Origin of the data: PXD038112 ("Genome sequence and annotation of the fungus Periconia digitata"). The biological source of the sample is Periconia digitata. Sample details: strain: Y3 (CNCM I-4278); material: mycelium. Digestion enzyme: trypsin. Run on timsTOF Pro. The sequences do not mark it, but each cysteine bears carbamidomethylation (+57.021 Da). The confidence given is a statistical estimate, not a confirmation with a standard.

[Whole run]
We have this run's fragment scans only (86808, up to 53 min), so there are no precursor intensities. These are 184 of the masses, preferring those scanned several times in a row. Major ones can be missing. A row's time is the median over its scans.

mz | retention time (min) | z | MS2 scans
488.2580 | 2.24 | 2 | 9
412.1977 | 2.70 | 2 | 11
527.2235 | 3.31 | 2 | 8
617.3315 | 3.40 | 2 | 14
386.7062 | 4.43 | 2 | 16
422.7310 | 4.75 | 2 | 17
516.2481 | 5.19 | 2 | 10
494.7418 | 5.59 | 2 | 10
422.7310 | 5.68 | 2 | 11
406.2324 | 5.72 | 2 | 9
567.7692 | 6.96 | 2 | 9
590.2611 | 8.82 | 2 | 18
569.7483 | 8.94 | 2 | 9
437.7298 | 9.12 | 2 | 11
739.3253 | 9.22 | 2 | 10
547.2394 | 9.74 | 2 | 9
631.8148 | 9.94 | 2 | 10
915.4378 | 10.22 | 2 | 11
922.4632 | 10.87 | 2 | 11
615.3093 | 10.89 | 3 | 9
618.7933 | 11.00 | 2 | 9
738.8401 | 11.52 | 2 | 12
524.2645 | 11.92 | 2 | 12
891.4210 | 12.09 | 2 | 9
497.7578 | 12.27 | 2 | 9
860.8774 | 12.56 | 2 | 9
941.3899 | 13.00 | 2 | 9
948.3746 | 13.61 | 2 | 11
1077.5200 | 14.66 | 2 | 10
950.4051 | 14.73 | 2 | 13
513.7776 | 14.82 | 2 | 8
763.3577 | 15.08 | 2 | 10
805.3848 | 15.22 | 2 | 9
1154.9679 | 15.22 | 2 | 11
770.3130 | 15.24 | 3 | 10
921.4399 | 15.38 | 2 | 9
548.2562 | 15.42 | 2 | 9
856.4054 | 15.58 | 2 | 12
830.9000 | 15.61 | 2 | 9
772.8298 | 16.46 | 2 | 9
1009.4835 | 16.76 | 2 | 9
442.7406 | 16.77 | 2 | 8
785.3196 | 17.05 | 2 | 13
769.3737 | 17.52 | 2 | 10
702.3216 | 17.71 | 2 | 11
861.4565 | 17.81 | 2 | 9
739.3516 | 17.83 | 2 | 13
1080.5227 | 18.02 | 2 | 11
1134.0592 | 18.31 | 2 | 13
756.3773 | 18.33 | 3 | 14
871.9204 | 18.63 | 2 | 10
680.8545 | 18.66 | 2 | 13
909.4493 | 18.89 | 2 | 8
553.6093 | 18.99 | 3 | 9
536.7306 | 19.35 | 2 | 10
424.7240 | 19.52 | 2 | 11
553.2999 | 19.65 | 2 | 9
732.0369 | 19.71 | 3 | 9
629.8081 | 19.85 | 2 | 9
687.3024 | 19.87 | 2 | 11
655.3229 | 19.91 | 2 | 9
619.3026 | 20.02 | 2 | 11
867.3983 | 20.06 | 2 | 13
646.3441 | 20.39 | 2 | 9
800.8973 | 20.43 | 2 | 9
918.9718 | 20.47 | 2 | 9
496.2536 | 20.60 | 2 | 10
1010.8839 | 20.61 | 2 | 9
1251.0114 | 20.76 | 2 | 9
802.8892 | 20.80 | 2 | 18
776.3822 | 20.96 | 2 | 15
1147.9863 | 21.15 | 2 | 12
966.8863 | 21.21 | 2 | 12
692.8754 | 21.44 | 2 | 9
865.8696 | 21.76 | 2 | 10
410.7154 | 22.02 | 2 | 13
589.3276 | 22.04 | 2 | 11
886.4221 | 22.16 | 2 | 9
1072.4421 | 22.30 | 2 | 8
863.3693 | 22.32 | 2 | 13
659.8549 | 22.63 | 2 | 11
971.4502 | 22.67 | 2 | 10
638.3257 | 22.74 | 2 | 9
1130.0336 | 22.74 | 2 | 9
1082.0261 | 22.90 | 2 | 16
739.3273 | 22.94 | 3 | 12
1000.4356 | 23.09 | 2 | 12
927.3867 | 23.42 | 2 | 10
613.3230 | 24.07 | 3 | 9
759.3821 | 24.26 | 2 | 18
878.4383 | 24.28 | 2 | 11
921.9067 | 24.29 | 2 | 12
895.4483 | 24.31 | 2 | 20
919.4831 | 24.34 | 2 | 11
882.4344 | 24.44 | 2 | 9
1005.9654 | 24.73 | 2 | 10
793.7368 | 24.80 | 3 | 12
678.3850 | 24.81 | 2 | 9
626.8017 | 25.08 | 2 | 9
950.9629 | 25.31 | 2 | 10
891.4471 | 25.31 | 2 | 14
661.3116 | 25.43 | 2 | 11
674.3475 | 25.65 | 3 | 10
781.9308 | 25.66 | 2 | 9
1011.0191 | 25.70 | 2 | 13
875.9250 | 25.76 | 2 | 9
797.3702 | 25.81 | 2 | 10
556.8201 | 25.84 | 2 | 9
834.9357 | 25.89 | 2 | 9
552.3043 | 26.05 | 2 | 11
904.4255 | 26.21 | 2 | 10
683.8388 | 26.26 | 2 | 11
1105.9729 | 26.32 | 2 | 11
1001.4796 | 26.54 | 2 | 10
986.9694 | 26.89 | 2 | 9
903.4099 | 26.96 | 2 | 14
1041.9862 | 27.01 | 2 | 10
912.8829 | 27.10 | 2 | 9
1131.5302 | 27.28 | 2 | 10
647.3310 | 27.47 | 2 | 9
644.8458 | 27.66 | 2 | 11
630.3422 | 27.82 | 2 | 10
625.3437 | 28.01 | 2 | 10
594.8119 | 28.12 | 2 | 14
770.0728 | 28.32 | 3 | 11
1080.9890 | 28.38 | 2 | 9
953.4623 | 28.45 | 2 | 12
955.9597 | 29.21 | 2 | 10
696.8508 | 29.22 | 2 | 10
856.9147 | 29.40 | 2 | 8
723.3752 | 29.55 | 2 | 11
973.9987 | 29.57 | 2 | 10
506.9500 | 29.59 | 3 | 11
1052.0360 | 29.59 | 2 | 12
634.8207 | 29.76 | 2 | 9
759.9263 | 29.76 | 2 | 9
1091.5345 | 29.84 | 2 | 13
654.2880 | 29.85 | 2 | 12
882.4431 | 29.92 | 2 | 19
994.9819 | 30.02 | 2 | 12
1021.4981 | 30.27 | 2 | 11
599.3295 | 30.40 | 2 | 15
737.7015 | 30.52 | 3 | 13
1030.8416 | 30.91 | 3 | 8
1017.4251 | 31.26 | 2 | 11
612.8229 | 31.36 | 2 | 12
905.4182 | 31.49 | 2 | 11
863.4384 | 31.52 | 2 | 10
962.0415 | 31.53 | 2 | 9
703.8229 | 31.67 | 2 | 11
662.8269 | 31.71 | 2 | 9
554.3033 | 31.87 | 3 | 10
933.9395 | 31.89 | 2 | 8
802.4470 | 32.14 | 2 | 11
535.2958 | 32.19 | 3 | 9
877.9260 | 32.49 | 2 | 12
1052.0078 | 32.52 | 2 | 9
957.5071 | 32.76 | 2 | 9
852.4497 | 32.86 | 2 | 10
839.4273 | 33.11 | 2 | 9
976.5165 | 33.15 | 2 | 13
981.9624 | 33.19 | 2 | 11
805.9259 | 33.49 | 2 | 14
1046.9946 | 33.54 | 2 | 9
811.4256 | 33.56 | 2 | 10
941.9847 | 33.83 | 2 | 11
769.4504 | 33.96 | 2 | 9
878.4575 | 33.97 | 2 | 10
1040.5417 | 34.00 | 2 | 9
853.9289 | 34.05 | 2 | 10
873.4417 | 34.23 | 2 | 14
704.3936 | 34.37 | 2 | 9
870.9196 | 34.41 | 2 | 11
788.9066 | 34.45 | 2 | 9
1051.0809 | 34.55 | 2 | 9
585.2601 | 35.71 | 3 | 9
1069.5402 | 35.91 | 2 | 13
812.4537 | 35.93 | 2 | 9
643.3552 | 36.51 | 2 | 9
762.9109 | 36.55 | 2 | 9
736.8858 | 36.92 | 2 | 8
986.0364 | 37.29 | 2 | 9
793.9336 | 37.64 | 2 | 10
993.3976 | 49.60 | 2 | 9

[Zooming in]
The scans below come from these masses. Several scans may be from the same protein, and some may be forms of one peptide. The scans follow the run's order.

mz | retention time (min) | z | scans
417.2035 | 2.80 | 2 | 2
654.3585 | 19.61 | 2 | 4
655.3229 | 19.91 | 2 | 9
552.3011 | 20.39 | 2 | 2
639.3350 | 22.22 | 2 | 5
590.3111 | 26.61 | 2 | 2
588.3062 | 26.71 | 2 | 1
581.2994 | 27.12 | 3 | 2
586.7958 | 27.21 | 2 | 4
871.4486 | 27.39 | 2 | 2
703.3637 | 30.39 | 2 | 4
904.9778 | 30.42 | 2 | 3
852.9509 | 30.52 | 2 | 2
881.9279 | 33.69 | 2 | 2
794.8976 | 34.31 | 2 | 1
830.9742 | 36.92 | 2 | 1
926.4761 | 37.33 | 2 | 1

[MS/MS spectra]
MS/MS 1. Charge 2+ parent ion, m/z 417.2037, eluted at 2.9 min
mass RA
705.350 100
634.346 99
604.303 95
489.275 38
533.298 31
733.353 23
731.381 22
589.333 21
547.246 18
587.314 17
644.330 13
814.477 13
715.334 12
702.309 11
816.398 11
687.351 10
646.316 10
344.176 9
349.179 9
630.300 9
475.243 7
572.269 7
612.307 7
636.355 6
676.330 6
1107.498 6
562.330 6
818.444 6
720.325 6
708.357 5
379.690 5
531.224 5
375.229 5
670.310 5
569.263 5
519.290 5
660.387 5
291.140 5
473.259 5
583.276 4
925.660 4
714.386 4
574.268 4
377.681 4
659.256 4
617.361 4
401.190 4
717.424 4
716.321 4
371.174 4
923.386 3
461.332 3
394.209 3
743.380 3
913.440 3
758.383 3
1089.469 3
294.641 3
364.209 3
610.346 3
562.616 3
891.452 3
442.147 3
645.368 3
Proposed sequence: GATDNLSR (good)
Peaks accounted for:
m/z 705.350: y6
m/z 604.303: y5
m/z 489.275: y4
m/z 344.176: y6-H2O^2
m/z 572.269: b6
m/z 379.690: y7-H2O^2
m/z 375.229: y3
m/z 758.383: y7-H2O

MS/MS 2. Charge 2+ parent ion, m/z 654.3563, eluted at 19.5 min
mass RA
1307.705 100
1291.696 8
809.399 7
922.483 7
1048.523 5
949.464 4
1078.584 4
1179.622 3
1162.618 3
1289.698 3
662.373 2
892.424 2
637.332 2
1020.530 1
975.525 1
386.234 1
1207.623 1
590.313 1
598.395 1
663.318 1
Proposed sequence: KTGVIYGDDVLK (firm)
Peaks accounted for:
m/z 1307.705: precursor
m/z 809.399: y7
m/z 922.483: y8
m/z 1048.523: b10
m/z 949.464: b9
m/z 1078.584: y10
m/z 1179.622: y11
m/z 662.373: b6
m/z 1020.530: a10
m/z 386.234: b4
m/z 590.313: y11^2

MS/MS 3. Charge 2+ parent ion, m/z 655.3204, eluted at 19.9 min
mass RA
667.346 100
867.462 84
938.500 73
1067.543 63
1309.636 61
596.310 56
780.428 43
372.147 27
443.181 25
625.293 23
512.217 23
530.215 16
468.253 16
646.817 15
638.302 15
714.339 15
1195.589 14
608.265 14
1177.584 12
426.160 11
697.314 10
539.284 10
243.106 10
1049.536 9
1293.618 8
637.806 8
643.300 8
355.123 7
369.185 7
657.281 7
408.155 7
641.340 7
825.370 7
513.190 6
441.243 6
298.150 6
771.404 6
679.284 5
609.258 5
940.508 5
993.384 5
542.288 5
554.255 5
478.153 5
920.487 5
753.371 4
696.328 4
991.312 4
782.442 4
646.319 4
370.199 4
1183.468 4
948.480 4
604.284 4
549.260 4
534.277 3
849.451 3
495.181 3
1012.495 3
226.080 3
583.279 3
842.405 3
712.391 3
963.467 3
Proposed sequence: NQEASIAGAVAAAH (firm)
Peaks accounted for:
m/z 667.346: y8
m/z 867.462: y10
m/z 938.500: y11
m/z 1067.543: y12
m/z 1309.636: precursor
m/z 596.310: y7
m/z 780.428: y9
m/z 372.147: b3
m/z 443.181: b4
m/z 625.293: b6-H2O
m/z 530.215: b5
m/z 468.253: y5
m/z 646.817: precursor-NH3^2
m/z 714.339: b7
m/z 1195.589: y13
m/z 1177.584: y13-H2O
m/z 426.160: b4-NH3
m/z 697.314: b7-NH3
m/z 539.284: y6
m/z 243.106: b2
m/z 1049.536: y12-H2O
m/z 643.300: b6
m/z 355.123: b3-NH3
m/z 369.185: y4
m/z 825.370: b9-NH3
m/z 513.190: b5-NH3
m/z 298.150: y3
m/z 920.487: y11-H2O
m/z 696.328: b7-H2O
m/z 646.319: precursor-H2O^2
m/z 534.277: y12^2
m/z 849.451: y10-H2O
m/z 1012.495: b11
m/z 226.080: b2-NH3
m/z 842.405: b9

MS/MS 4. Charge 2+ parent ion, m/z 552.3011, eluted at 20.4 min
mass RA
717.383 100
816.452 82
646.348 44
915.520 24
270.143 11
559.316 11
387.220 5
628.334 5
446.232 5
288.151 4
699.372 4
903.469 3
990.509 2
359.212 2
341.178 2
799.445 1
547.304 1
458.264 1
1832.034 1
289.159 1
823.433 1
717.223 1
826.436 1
Proposed sequence: STVVASLEAAR (firm)
Peaks accounted for:
m/z 717.383: y7
m/z 816.452: y8
m/z 646.348: y6
m/z 915.520: y9
m/z 270.143: b3-H2O
m/z 559.316: y5
m/z 387.220: b4
m/z 628.334: y6-H2O
m/z 446.232: y4
m/z 288.151: b3
m/z 699.372: y7-H2O

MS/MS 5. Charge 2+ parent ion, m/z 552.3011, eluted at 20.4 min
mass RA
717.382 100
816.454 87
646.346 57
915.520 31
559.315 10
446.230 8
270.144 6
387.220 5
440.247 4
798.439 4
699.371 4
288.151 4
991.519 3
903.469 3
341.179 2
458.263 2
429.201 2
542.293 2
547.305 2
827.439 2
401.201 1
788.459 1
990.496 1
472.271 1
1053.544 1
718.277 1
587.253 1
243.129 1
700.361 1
Same precursor as scan 4 and at about the same time. Shared peaks include scan 4's b3, b4, y4, y5, y6, y7, y8 and y9.
Proposed sequence: STVVASLEAAR (firm)
Peaks accounted for:
m/z 717.382: y7
m/z 816.454: y8
m/z 646.346: y6
m/z 915.520: y9
m/z 559.315: y5
m/z 446.230: y4
m/z 270.144: b3-H2O
m/z 387.220: b4
m/z 440.247: b5-H2O
m/z 798.439: y8-H2O
m/z 699.371: y7-H2O
m/z 288.151: b3
m/z 458.263: b5
m/z 429.201: y4-NH3
m/z 542.293: y5-NH3
m/z 401.201: internal-ASLE
m/z 700.361: y7-NH3

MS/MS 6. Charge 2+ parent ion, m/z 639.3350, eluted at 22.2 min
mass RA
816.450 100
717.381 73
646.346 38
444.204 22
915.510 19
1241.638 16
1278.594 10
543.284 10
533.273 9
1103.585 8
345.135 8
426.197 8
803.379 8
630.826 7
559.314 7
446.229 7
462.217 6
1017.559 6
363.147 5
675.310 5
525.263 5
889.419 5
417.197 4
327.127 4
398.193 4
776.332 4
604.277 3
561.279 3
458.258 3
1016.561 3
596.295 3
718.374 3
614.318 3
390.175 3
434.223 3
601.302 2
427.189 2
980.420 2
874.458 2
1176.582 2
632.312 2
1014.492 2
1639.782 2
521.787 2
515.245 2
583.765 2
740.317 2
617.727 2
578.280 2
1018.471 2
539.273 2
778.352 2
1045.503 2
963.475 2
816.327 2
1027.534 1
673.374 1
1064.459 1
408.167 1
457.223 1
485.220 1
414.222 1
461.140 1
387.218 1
Compared with scan 4, the neutral mass is about 174.07 Da heavier. Shared peaks include that scan's y4, y5, y6, y7, y8 and y9. Moved by the same mass: scan 4's b3 to 462.217 (b5 here), b4 to 561.279 (b6 here).
Proposed sequence: SSSTVVASLEAAR (firm)
Peaks accounted for:
m/z 816.450: y8
m/z 717.381: y7
m/z 646.346: y6
m/z 444.204: b5-H2O
m/z 915.510: y9
m/z 543.284: y11-H2O^2
m/z 1103.585: y11
m/z 345.135: b4-H2O
m/z 630.826: precursor-NH3^2
m/z 559.314: y5
m/z 446.229: y4
m/z 462.217: b5
m/z 363.147: b4
m/z 561.279: b6
m/z 458.258: y9^2
m/z 1016.561: y10
m/z 614.318: b7-H2O
m/z 434.223: a5
m/z 632.312: b7
m/z 1014.492: b11-H2O
m/z 387.218: internal-STVV

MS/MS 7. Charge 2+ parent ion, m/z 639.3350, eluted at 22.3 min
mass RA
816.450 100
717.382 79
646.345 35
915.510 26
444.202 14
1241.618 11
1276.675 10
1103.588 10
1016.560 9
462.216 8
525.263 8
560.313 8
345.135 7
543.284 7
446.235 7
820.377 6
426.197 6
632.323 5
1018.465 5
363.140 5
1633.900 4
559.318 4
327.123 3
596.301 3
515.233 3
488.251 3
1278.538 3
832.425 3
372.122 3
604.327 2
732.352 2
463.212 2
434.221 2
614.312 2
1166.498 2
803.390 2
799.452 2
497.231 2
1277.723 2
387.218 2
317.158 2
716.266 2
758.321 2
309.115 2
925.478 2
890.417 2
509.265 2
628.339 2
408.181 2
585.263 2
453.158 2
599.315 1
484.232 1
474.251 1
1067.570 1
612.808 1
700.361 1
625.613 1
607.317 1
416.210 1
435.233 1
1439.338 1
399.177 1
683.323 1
The same precursor as scan 6 and at about the same time. The peaks in common include scan 6's y4, y5, y6, y7, y8, y9, y10 and y11.
Proposed sequence: SSSTVVASLEAAR (firm)
Peaks accounted for:
m/z 816.450: y8
m/z 717.382: y7
m/z 646.345: y6
m/z 915.510: y9
m/z 444.202: b5-H2O
m/z 1103.588: y11
m/z 1016.560: y10
m/z 462.216: b5
m/z 345.135: b4-H2O
m/z 543.284: b6-H2O
m/z 446.235: y4
m/z 632.323: b7
m/z 559.318: y5
m/z 832.425: b9
m/z 604.327: a7
m/z 434.221: a5
m/z 614.312: b7-H2O
m/z 387.218: internal-STVV
m/z 628.339: y6-H2O
m/z 700.361: y7-NH3

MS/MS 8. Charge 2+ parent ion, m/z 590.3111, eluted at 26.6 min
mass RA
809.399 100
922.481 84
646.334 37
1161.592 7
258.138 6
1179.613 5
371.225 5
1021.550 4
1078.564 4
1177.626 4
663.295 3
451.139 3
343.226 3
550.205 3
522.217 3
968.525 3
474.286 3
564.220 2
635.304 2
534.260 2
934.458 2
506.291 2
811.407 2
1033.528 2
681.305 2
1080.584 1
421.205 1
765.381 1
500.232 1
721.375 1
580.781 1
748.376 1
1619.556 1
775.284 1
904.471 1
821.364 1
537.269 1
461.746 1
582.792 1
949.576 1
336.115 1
Relative to scan 2, this peptide measures about 128.09 Da lighter. Shared peaks include scan 2's y7, y8 and y10. Moved by the same mass: that scan's b4 to 258.138 (b3 here), b9 to 821.364 (b8 here).
Proposed sequence: TGVIYGDDVLK (firm)
Peaks accounted for:
m/z 809.399: y7
m/z 922.481: y8
m/z 646.334: y6
m/z 258.138: b3
m/z 1179.613: precursor
m/z 371.225: b4
m/z 1021.550: y9
m/z 1078.564: y10
m/z 474.286: y4
m/z 1033.528: b10
m/z 904.471: y8-H2O
m/z 821.364: b8
m/z 461.746: y8^2
m/z 336.115: internal-YGD

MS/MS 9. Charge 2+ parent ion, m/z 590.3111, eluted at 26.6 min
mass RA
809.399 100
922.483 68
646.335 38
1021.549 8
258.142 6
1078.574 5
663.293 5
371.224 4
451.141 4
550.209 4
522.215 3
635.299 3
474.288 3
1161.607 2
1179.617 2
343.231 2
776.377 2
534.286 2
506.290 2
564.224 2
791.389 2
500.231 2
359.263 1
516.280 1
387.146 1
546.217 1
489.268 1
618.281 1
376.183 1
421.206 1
The same precursor as scan 8 and at about the same time. Shared peaks include that scan's b3, b4, y4, y6, y7, y8, y9 and y10.
Proposed sequence: TGVIYGDDVLK (firm)
Peaks accounted for:
m/z 809.399: y7
m/z 922.483: y8
m/z 646.335: y6
m/z 1021.549: y9
m/z 258.142: b3
m/z 1078.574: y10
m/z 371.224: b4
m/z 451.141: internal-YGDD
m/z 474.288: y4
m/z 1179.617: precursor
m/z 343.231: a4
m/z 534.286: b5
m/z 506.290: a5
m/z 791.389: y7-H2O
m/z 359.263: y3
m/z 516.280: b5-H2O
m/z 387.146: internal-GDDV

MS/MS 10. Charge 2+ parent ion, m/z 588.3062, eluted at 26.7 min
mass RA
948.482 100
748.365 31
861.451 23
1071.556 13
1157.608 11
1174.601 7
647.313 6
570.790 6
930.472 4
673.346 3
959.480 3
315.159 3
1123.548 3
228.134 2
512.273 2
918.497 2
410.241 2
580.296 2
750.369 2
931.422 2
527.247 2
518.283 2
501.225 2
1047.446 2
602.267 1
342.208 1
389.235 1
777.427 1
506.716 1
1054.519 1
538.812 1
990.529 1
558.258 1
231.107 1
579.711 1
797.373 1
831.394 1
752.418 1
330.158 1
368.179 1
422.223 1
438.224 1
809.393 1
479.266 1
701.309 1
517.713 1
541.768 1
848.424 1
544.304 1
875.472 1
Proposed sequence: NLSLTEELEK (firm)
Peaks accounted for:
m/z 948.482: y8
m/z 748.365: y6
m/z 861.451: y7
m/z 647.313: y5
m/z 930.472: y8-H2O
m/z 315.159: y5-H2O^2
m/z 228.134: b2
m/z 512.273: b5-NH3
m/z 410.241: b4-H2O
m/z 518.283: y4
m/z 389.235: y3
m/z 422.223: y7-H2O^2

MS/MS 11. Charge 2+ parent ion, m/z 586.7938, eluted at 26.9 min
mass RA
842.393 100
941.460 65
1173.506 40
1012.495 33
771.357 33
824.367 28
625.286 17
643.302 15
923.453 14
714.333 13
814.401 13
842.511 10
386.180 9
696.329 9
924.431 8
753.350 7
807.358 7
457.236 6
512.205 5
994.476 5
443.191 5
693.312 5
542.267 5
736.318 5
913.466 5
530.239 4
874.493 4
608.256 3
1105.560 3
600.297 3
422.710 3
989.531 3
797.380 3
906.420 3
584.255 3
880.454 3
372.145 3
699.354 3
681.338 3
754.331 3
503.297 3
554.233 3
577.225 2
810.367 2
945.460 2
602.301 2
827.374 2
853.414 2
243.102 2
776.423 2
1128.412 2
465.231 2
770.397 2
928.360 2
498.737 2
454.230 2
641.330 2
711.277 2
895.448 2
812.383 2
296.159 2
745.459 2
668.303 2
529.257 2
Relative to scan 3, the neutral mass is about 137.05 Da lighter. The peaks in common include that scan's b2, b3, b4, b6, b7, b9 and b11.
Proposed sequence: NQEASIAGAVAAA (firm)
Peaks accounted for:
m/z 842.393: b9
m/z 941.460: b10
m/z 1012.495: b11
m/z 771.357: b8
m/z 625.286: b6-H2O
m/z 643.302: b6
m/z 923.453: b10-H2O
m/z 714.333: b7
m/z 814.401: a9
m/z 696.329: b7-H2O
m/z 924.431: b10-NH3
m/z 753.350: b8-H2O
m/z 512.205: b5-H2O
m/z 994.476: b11-H2O
m/z 443.191: b4
m/z 913.466: a10
m/z 372.145: b3
m/z 754.331: b8-NH3
m/z 243.102: b2

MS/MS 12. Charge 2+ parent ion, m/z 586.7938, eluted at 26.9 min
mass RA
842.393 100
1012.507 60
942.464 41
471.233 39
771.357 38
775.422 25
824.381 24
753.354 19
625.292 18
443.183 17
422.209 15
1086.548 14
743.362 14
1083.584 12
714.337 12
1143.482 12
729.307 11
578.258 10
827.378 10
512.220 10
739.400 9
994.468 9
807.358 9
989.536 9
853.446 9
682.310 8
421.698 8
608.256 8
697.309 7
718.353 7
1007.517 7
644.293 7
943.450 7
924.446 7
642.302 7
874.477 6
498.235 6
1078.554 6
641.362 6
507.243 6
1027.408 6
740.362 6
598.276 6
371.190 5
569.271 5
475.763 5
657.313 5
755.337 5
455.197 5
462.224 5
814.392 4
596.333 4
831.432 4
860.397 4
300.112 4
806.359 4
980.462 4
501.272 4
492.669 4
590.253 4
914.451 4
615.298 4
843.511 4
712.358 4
Same precursor as scan 11 and at about the same time. The peaks in common include that scan's b4, b7, b8, b9 and b11.
Proposed sequence: NQEASIAGAVAAA (fair)
Peaks accounted for:
m/z 842.393: b9
m/z 1012.507: b11
m/z 771.357: b8
m/z 824.381: b9-H2O
m/z 753.354: b8-H2O
m/z 625.292: b6-H2O
m/z 443.183: b4
m/z 743.362: a8
m/z 714.337: b7
m/z 697.309: b7-NH3

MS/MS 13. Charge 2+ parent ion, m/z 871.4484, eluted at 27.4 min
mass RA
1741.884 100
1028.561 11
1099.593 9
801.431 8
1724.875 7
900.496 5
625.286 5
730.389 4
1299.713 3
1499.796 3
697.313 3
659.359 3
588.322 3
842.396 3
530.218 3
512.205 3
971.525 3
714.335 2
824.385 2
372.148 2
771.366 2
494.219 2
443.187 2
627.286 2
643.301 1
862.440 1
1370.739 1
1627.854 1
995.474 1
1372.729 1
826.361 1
Relative to scan 3, the neutral mass is about 432.26 Da heavier. Shared peaks include that scan's b3, b4, b5, b6, b7 and b9. Moved by the same mass: scan 3's y3 to 730.389 (y6 here), y4 to 801.431 (y7 here), y5 to 900.496 (y8 here), y6 to 971.525 (y9 here), y7 to 1028.561 (y10 here).
Proposed sequence: NQEASIAGAVAAAHYIR (firm)
Peaks accounted for:
m/z 1741.884: precursor
m/z 1028.561: y10
m/z 1099.593: y11
m/z 801.431: y7
m/z 900.496: y8
m/z 625.286: b6-H2O
m/z 730.389: y6
m/z 1299.713: y13
m/z 1499.796: y15
m/z 697.313: b7-NH3
m/z 659.359: y5
m/z 588.322: y4
m/z 842.396: b9
m/z 530.218: b5
m/z 512.205: b5-H2O
m/z 971.525: y9
m/z 714.335: b7
m/z 824.385: b9-H2O
m/z 372.148: b3
m/z 771.366: b8
m/z 443.187: b4
m/z 643.301: b6
m/z 862.440: precursor-H2O^2
m/z 1370.739: y14
m/z 1627.854: y16
m/z 995.474: b11-NH3

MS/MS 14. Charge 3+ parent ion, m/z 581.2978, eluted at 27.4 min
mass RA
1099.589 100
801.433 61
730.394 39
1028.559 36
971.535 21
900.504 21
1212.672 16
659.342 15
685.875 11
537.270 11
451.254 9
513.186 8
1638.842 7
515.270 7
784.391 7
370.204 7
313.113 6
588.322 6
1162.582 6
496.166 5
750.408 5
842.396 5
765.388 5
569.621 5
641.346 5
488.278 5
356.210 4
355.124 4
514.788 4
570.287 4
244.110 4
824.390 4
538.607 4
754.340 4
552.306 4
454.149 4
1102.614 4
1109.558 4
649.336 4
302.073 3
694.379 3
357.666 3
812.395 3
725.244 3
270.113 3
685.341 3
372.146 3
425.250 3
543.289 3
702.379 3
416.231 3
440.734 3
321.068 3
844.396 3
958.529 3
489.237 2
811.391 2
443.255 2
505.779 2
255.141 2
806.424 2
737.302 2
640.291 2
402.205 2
The same neutral mass as scan 13, at another charge and at about the same time. Recurring here: scan 13's b9, y4, y6, y7, y8, y9, y10 and y11.
Proposed sequence: NQEASIAGAVAAAHYIR (firm)
Peaks accounted for:
m/z 1099.589: y11
m/z 801.433: y7
m/z 730.394: y6
m/z 1028.559: y10
m/z 971.535: y9
m/z 900.504: y8
m/z 1212.672: y12
m/z 685.875: y14^2
m/z 513.186: b5-NH3
m/z 784.391: b16^2
m/z 588.322: y4
m/z 842.396: b9
m/z 641.346: y13-H2O^2
m/z 355.124: b3-NH3
m/z 514.788: y10^2
m/z 824.390: b9-H2O
m/z 754.340: b8-NH3
m/z 372.146: b3
m/z 543.289: y16^3

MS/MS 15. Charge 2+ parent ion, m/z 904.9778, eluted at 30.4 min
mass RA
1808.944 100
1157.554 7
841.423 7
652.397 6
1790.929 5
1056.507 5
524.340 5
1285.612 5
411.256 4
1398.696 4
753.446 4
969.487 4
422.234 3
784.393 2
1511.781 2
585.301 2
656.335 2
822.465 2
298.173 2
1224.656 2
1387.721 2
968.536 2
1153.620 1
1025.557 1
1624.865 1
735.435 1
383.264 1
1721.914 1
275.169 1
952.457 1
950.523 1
Proposed sequence: SPIILQTSQGGAAYFAGK (firm)
Peaks accounted for:
m/z 1808.944: precursor
m/z 1157.554: y12
m/z 841.423: y9
m/z 652.397: b6
m/z 1056.507: y11
m/z 524.340: b5
m/z 1285.612: y13
m/z 411.256: b4
m/z 1398.696: y14
m/z 753.446: b7
m/z 969.487: y10
m/z 422.234: y4
m/z 784.393: y8
m/z 1511.781: y15
m/z 585.301: y5
m/z 656.335: y6
m/z 822.465: b8-H2O
m/z 298.173: b3
m/z 1224.656: b13
m/z 1387.721: b14
m/z 968.536: b9
m/z 1153.620: b12
m/z 1025.557: b10
m/z 1624.865: y16
m/z 735.435: b7-H2O
m/z 383.264: a4
m/z 1721.914: y17
m/z 275.169: y3
m/z 952.457: y10-NH3
m/z 950.523: b9-H2O

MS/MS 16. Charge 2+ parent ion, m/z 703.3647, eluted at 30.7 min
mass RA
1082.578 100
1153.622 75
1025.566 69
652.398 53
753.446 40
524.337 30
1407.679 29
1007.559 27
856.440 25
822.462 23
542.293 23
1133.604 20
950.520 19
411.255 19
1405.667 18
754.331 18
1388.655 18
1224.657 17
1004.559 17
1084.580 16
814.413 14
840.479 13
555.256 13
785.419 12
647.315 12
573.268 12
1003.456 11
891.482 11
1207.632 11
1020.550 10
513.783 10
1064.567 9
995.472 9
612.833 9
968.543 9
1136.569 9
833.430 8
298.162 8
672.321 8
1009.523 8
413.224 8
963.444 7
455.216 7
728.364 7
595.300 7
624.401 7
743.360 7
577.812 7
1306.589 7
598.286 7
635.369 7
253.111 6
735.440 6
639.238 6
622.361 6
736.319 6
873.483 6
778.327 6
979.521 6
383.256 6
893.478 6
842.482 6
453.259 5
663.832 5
Compared with scan 15, the neutral mass is about 403.23 Da lighter. Recurring here: scan 15's b4, b5, b6, b7, b9, b10, b12 and b13. Shifted by that mass: scan 15's y12 to 754.331 (y8 here), y14 to 995.472 (y10 here).
Proposed sequence: SPIILQTSQGGAAY (firm)
Peaks accounted for:
m/z 1082.578: b11
m/z 1153.622: b12
m/z 1025.566: b10
m/z 652.398: b6
m/z 753.446: b7
m/z 524.337: b5
m/z 1007.559: b10-H2O
m/z 822.462: b8-H2O
m/z 950.520: b9-H2O
m/z 411.255: b4
m/z 754.331: y8
m/z 1224.657: b13
m/z 840.479: b8
m/z 1207.632: b13-NH3
m/z 1064.567: b11-H2O
m/z 995.472: y10
m/z 968.543: b9
m/z 1136.569: b12-NH3
m/z 624.401: a6
m/z 635.369: b6-NH3
m/z 735.440: b7-H2O
m/z 736.319: y8-H2O

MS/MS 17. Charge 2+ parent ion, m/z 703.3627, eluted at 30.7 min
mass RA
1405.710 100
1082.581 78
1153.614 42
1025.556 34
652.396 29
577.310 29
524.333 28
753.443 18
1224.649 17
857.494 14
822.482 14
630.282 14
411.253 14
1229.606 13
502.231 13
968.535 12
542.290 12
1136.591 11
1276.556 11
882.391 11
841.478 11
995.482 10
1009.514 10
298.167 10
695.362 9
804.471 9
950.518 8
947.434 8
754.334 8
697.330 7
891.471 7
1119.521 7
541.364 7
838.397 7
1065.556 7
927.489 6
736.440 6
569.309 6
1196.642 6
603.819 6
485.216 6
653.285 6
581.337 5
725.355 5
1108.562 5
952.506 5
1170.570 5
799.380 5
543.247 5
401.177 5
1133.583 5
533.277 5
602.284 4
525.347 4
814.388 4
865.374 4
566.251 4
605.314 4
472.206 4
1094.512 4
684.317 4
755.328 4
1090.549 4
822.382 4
Same precursor as scan 16 and at about the same time. The peaks in common include that scan's b7, b9, b10, b11, b12, b13, y8 and y10.
Proposed sequence: SPIILQTSQGGAAY (firm)
Peaks accounted for:
m/z 1082.581: b11
m/z 1153.614: b12
m/z 1025.556: b10
m/z 652.396: b6
m/z 524.333: b5
m/z 753.443: b7
m/z 1224.649: b13
m/z 822.482: b8-H2O
m/z 411.253: b4
m/z 968.535: b9
m/z 1136.591: b12-NH3
m/z 882.391: y9
m/z 995.482: y10
m/z 950.518: b9-H2O
m/z 754.334: y8
m/z 1065.556: b11-NH3
m/z 653.285: y7
m/z 1108.562: y11
m/z 865.374: y9-NH3
m/z 566.251: y6
m/z 1090.549: y11-H2O

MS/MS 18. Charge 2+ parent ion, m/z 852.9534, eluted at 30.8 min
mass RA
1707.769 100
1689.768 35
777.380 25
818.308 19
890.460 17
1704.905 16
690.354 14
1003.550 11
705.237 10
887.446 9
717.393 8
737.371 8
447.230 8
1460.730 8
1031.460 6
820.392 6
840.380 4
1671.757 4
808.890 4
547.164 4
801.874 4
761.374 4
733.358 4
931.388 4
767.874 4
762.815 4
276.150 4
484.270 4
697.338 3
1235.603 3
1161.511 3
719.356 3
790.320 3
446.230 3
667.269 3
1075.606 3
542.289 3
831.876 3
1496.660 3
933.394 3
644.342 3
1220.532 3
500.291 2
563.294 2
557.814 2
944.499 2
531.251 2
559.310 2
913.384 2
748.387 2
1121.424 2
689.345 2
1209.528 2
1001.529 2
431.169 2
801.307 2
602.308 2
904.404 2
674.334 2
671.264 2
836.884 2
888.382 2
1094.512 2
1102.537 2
Compared with scan 6, the neutral mass is about 427.24 Da heavier. Shared peaks include scan 6's y4, y5 and y7.
Proposed sequence: INVTSSSTVVASLEAAR (fair)
Peaks accounted for:
m/z 1704.905: precursor
m/z 717.393: y7
m/z 1460.730: y15-NH3
m/z 446.230: y4
m/z 542.289: y5-NH3
m/z 559.310: y5
m/z 689.345: b7
m/z 602.308: b6

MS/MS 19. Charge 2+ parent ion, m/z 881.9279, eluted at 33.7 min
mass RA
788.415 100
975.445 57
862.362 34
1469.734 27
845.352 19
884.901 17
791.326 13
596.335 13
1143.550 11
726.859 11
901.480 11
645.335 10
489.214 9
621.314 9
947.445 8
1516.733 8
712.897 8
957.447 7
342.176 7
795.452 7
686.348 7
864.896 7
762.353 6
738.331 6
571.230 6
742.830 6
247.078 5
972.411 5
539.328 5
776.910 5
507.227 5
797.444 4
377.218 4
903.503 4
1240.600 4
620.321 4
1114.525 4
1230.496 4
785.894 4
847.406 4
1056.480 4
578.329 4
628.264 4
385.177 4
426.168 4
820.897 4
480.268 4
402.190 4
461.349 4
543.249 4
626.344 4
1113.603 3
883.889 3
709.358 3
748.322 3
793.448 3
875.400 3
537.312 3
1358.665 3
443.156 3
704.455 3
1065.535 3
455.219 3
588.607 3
Proposed sequence: NAQEQGYAIPAINVTSS (good)
Peaks accounted for:
m/z 788.415: y8
m/z 975.445: b9
m/z 862.362: b8
m/z 1469.734: b14
m/z 791.326: b7
m/z 596.335: internal-PAINVT
m/z 947.445: a9
m/z 620.321: y6
m/z 628.264: b6

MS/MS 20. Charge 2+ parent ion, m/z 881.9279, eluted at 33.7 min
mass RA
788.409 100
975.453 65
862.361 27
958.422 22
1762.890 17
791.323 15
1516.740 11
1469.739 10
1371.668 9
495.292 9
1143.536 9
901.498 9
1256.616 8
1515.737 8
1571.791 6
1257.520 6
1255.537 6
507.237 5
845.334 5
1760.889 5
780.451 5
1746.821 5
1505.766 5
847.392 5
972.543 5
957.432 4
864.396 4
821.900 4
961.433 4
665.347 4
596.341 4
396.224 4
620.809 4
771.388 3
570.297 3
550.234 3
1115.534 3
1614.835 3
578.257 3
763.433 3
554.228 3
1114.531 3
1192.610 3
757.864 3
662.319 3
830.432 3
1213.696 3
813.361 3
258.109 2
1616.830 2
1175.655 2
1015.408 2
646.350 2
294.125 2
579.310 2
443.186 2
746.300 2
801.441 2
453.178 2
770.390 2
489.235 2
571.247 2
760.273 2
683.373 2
Same precursor as scan 19 and at about the same time. Recurring here: that scan's b7, b8, b9, b14 and y8.
Proposed sequence: NAQEQGYAIPAINVTSS (firm)
Peaks accounted for:
m/z 788.409: y8
m/z 975.453: b9
m/z 862.361: b8
m/z 958.422: b9-NH3
m/z 791.323: b7
m/z 1469.739: b14
m/z 495.292: internal-PAINV
m/z 1143.536: b11
m/z 901.498: y9
m/z 1256.616: b12
m/z 507.237: y5
m/z 845.334: b8-NH3
m/z 972.543: y10
m/z 957.432: b9-H2O
m/z 396.224: internal-PAIN
m/z 771.388: y8-NH3
m/z 1115.534: a11
m/z 554.228: b5-NH3
m/z 1192.610: y12
m/z 258.109: internal-QE
m/z 294.125: y3
m/z 443.186: b4
m/z 770.390: y8-H2O
m/z 489.235: y5-H2O
m/z 571.247: b5

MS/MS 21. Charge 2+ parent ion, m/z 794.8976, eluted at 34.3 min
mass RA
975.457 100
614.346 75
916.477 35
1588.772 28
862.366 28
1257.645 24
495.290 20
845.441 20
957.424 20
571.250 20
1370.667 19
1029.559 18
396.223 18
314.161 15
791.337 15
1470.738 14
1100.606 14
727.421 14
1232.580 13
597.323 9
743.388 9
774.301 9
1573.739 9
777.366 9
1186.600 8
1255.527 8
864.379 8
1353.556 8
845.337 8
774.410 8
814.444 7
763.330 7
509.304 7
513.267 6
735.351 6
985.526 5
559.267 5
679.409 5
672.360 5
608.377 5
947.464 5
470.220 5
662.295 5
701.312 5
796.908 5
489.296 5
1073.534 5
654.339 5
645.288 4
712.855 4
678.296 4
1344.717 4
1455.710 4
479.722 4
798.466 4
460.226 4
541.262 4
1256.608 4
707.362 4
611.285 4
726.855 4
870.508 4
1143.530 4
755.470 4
Against scan 19, the neutral mass is about 174.06 Da lighter. Shared peaks include scan 19's b7, b8 and b9. Moved by the same mass: scan 19's y8 to 614.346 (y6 here).
Proposed sequence: NAQEQGYAIPAINVT (firm)
Peaks accounted for:
m/z 975.457: b9
m/z 614.346: y6
m/z 862.366: b8
m/z 1257.645: y12-H2O
m/z 495.290: internal-PAINV
m/z 957.424: b9-H2O
m/z 571.250: b5
m/z 1370.667: b13
m/z 396.223: internal-PAIN
m/z 791.337: b7
m/z 727.421: y7
m/z 597.323: y6-NH3
m/z 774.301: b7-NH3
m/z 845.337: b8-NH3
m/z 763.330: a7
m/z 798.466: y8
m/z 1256.608: b12
m/z 1143.530: b11

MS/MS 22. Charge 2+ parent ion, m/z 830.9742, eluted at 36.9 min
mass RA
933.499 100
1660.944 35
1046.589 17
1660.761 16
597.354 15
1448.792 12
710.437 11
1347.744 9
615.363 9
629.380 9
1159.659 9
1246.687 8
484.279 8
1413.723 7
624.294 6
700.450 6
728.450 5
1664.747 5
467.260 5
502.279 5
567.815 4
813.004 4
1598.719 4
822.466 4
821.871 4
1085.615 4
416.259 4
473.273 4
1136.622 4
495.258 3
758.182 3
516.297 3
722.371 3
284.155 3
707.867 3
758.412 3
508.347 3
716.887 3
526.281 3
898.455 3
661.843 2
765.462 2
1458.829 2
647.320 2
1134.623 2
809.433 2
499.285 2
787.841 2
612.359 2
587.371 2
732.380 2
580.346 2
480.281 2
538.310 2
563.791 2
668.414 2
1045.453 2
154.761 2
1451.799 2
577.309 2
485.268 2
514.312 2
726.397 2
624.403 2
Proposed sequence: IVTTSILPIVEQYGK (firm)
Peaks accounted for:
m/z 933.499: y8
m/z 1660.944: precursor
m/z 1046.589: y9
m/z 597.354: b6-H2O
m/z 1448.792: y13
m/z 710.437: b7-H2O
m/z 1347.744: y12
m/z 615.363: b6
m/z 1159.659: y10
m/z 1246.687: y11
m/z 484.279: b5-H2O
m/z 624.294: y5
m/z 728.450: b7
m/z 467.260: y8^2
m/z 502.279: b5
m/z 822.466: precursor-NH3^2
m/z 495.258: y4
m/z 587.371: a6
m/z 580.346: y10^2

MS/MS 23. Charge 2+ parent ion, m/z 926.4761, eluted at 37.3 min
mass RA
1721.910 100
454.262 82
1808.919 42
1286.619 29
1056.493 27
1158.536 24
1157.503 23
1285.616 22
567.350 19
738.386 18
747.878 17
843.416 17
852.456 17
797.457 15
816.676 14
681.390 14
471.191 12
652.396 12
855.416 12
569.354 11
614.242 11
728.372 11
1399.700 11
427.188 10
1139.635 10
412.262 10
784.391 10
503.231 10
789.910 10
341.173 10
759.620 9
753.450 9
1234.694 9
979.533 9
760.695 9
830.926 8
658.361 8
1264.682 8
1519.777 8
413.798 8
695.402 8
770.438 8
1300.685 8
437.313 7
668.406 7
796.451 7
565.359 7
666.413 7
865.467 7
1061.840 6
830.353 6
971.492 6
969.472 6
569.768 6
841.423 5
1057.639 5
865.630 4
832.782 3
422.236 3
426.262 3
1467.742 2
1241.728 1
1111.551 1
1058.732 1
Relative to scan 15, the neutral mass is about 43.00 Da heavier. Recurring here: scan 15's y4, y8, y9, y10, y11, y13 and y17. Moved by the same mass: scan 15's b3 to 341.173, b4 to 454.262, b5 to 567.350, b6 to 695.402, b7 to 796.451.
Proposed sequence: (carb)-SPIILQTSQGGAAYFAGK (good)
Peaks accounted for:
m/z 1721.910: y17
m/z 454.262: b4
m/z 1286.619: y13 M+1
m/z 1056.493: y11
m/z 1285.616: y13
m/z 567.350: b5
m/z 747.878: y15-NH3^2
m/z 852.456: y17-H2O^2
m/z 784.391: y8
m/z 341.173: b3
m/z 695.402: b6
m/z 796.451: b7
m/z 666.413: internal-PIILQT
m/z 865.467: b8-H2O
m/z 969.472: y10
m/z 841.423: y9
m/z 422.236: y4

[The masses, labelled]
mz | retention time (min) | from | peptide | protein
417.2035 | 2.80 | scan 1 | GATDNLSR | Fructose-bisphosphate aldolase (A0A9W4UQG6)
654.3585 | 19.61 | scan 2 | KTGVIYGDDVLK | Fructose-bisphosphate aldolase (A0A9W4UQG6)
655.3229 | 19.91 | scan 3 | NQEASIAGAVAAAH | Fructose-bisphosphate aldolase (A0A9W4UQG6)
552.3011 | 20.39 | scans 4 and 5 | STVVASLEAAR | Fructose-bisphosphate aldolase (A0A9W4UQG6)
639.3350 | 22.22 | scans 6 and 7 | SSSTVVASLEAAR | Fructose-bisphosphate aldolase (A0A9W4UQG6)
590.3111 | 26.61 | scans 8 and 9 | TGVIYGDDVLK | Fructose-bisphosphate aldolase (A0A9W4UQG6)
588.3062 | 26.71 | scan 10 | NLSLTEELEK | DASH complex subunit ASK1 (A0A9W4XD17)
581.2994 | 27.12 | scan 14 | NQEASIAGAVAAAHYIR | Fructose-bisphosphate aldolase (A0A9W4UQG6)
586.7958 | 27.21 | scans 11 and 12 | NQEASIAGAVAAA | Fructose-bisphosphate aldolase (A0A9W4UQG6)
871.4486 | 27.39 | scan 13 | NQEASIAGAVAAAHYIR | Fructose-bisphosphate aldolase (A0A9W4UQG6)
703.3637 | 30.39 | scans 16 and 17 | SPIILQTSQGGAAY | Fructose-bisphosphate aldolase (A0A9W4UQG6)
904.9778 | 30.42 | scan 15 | SPIILQTSQGGAAYFAGK | Fructose-bisphosphate aldolase (A0A9W4UQG6)
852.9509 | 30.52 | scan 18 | INVTSSSTVVASLEAAR (uncertain) | Fructose-bisphosphate aldolase (A0A9W4UQG6), if the peptide is right
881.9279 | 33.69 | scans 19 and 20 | NAQEQGYAIPAINVTSS | Fructose-bisphosphate aldolase (A0A9W4UQG6)
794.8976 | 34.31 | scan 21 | NAQEQGYAIPAINVT | Fructose-bisphosphate aldolase (A0A9W4UQG6)
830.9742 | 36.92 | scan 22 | IVTTSILPIVEQYGK | DASH complex subunit ASK1 (A0A9W4XD17)
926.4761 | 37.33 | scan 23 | (carb)-SPIILQTSQGGAAYFAGK | Fructose-bisphosphate aldolase (A0A9W4UQG6)

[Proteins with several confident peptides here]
- Scans 1, 2, 3, 4, 5, 6, 7, 8, 9, 11, 13, 14, 15, 16, 17, 19, 20, 21 and 23: 12 peptides of Fructose-bisphosphate aldolase (PDIGIT_LOCUS13135, A0A9W4UQG6). These scans cover residues 2-21, 25-52, 56-73 and 79-95 of its 360 residues. Scans 12 and 18 may belong here too.
- Scans 10 and 22: 2 peptides of DASH complex subunit ASK1 (PDIGIT_LOCUS305, A0A9W4XD17). These scans cover residues 11-20 and 42-56 of its 394 residues.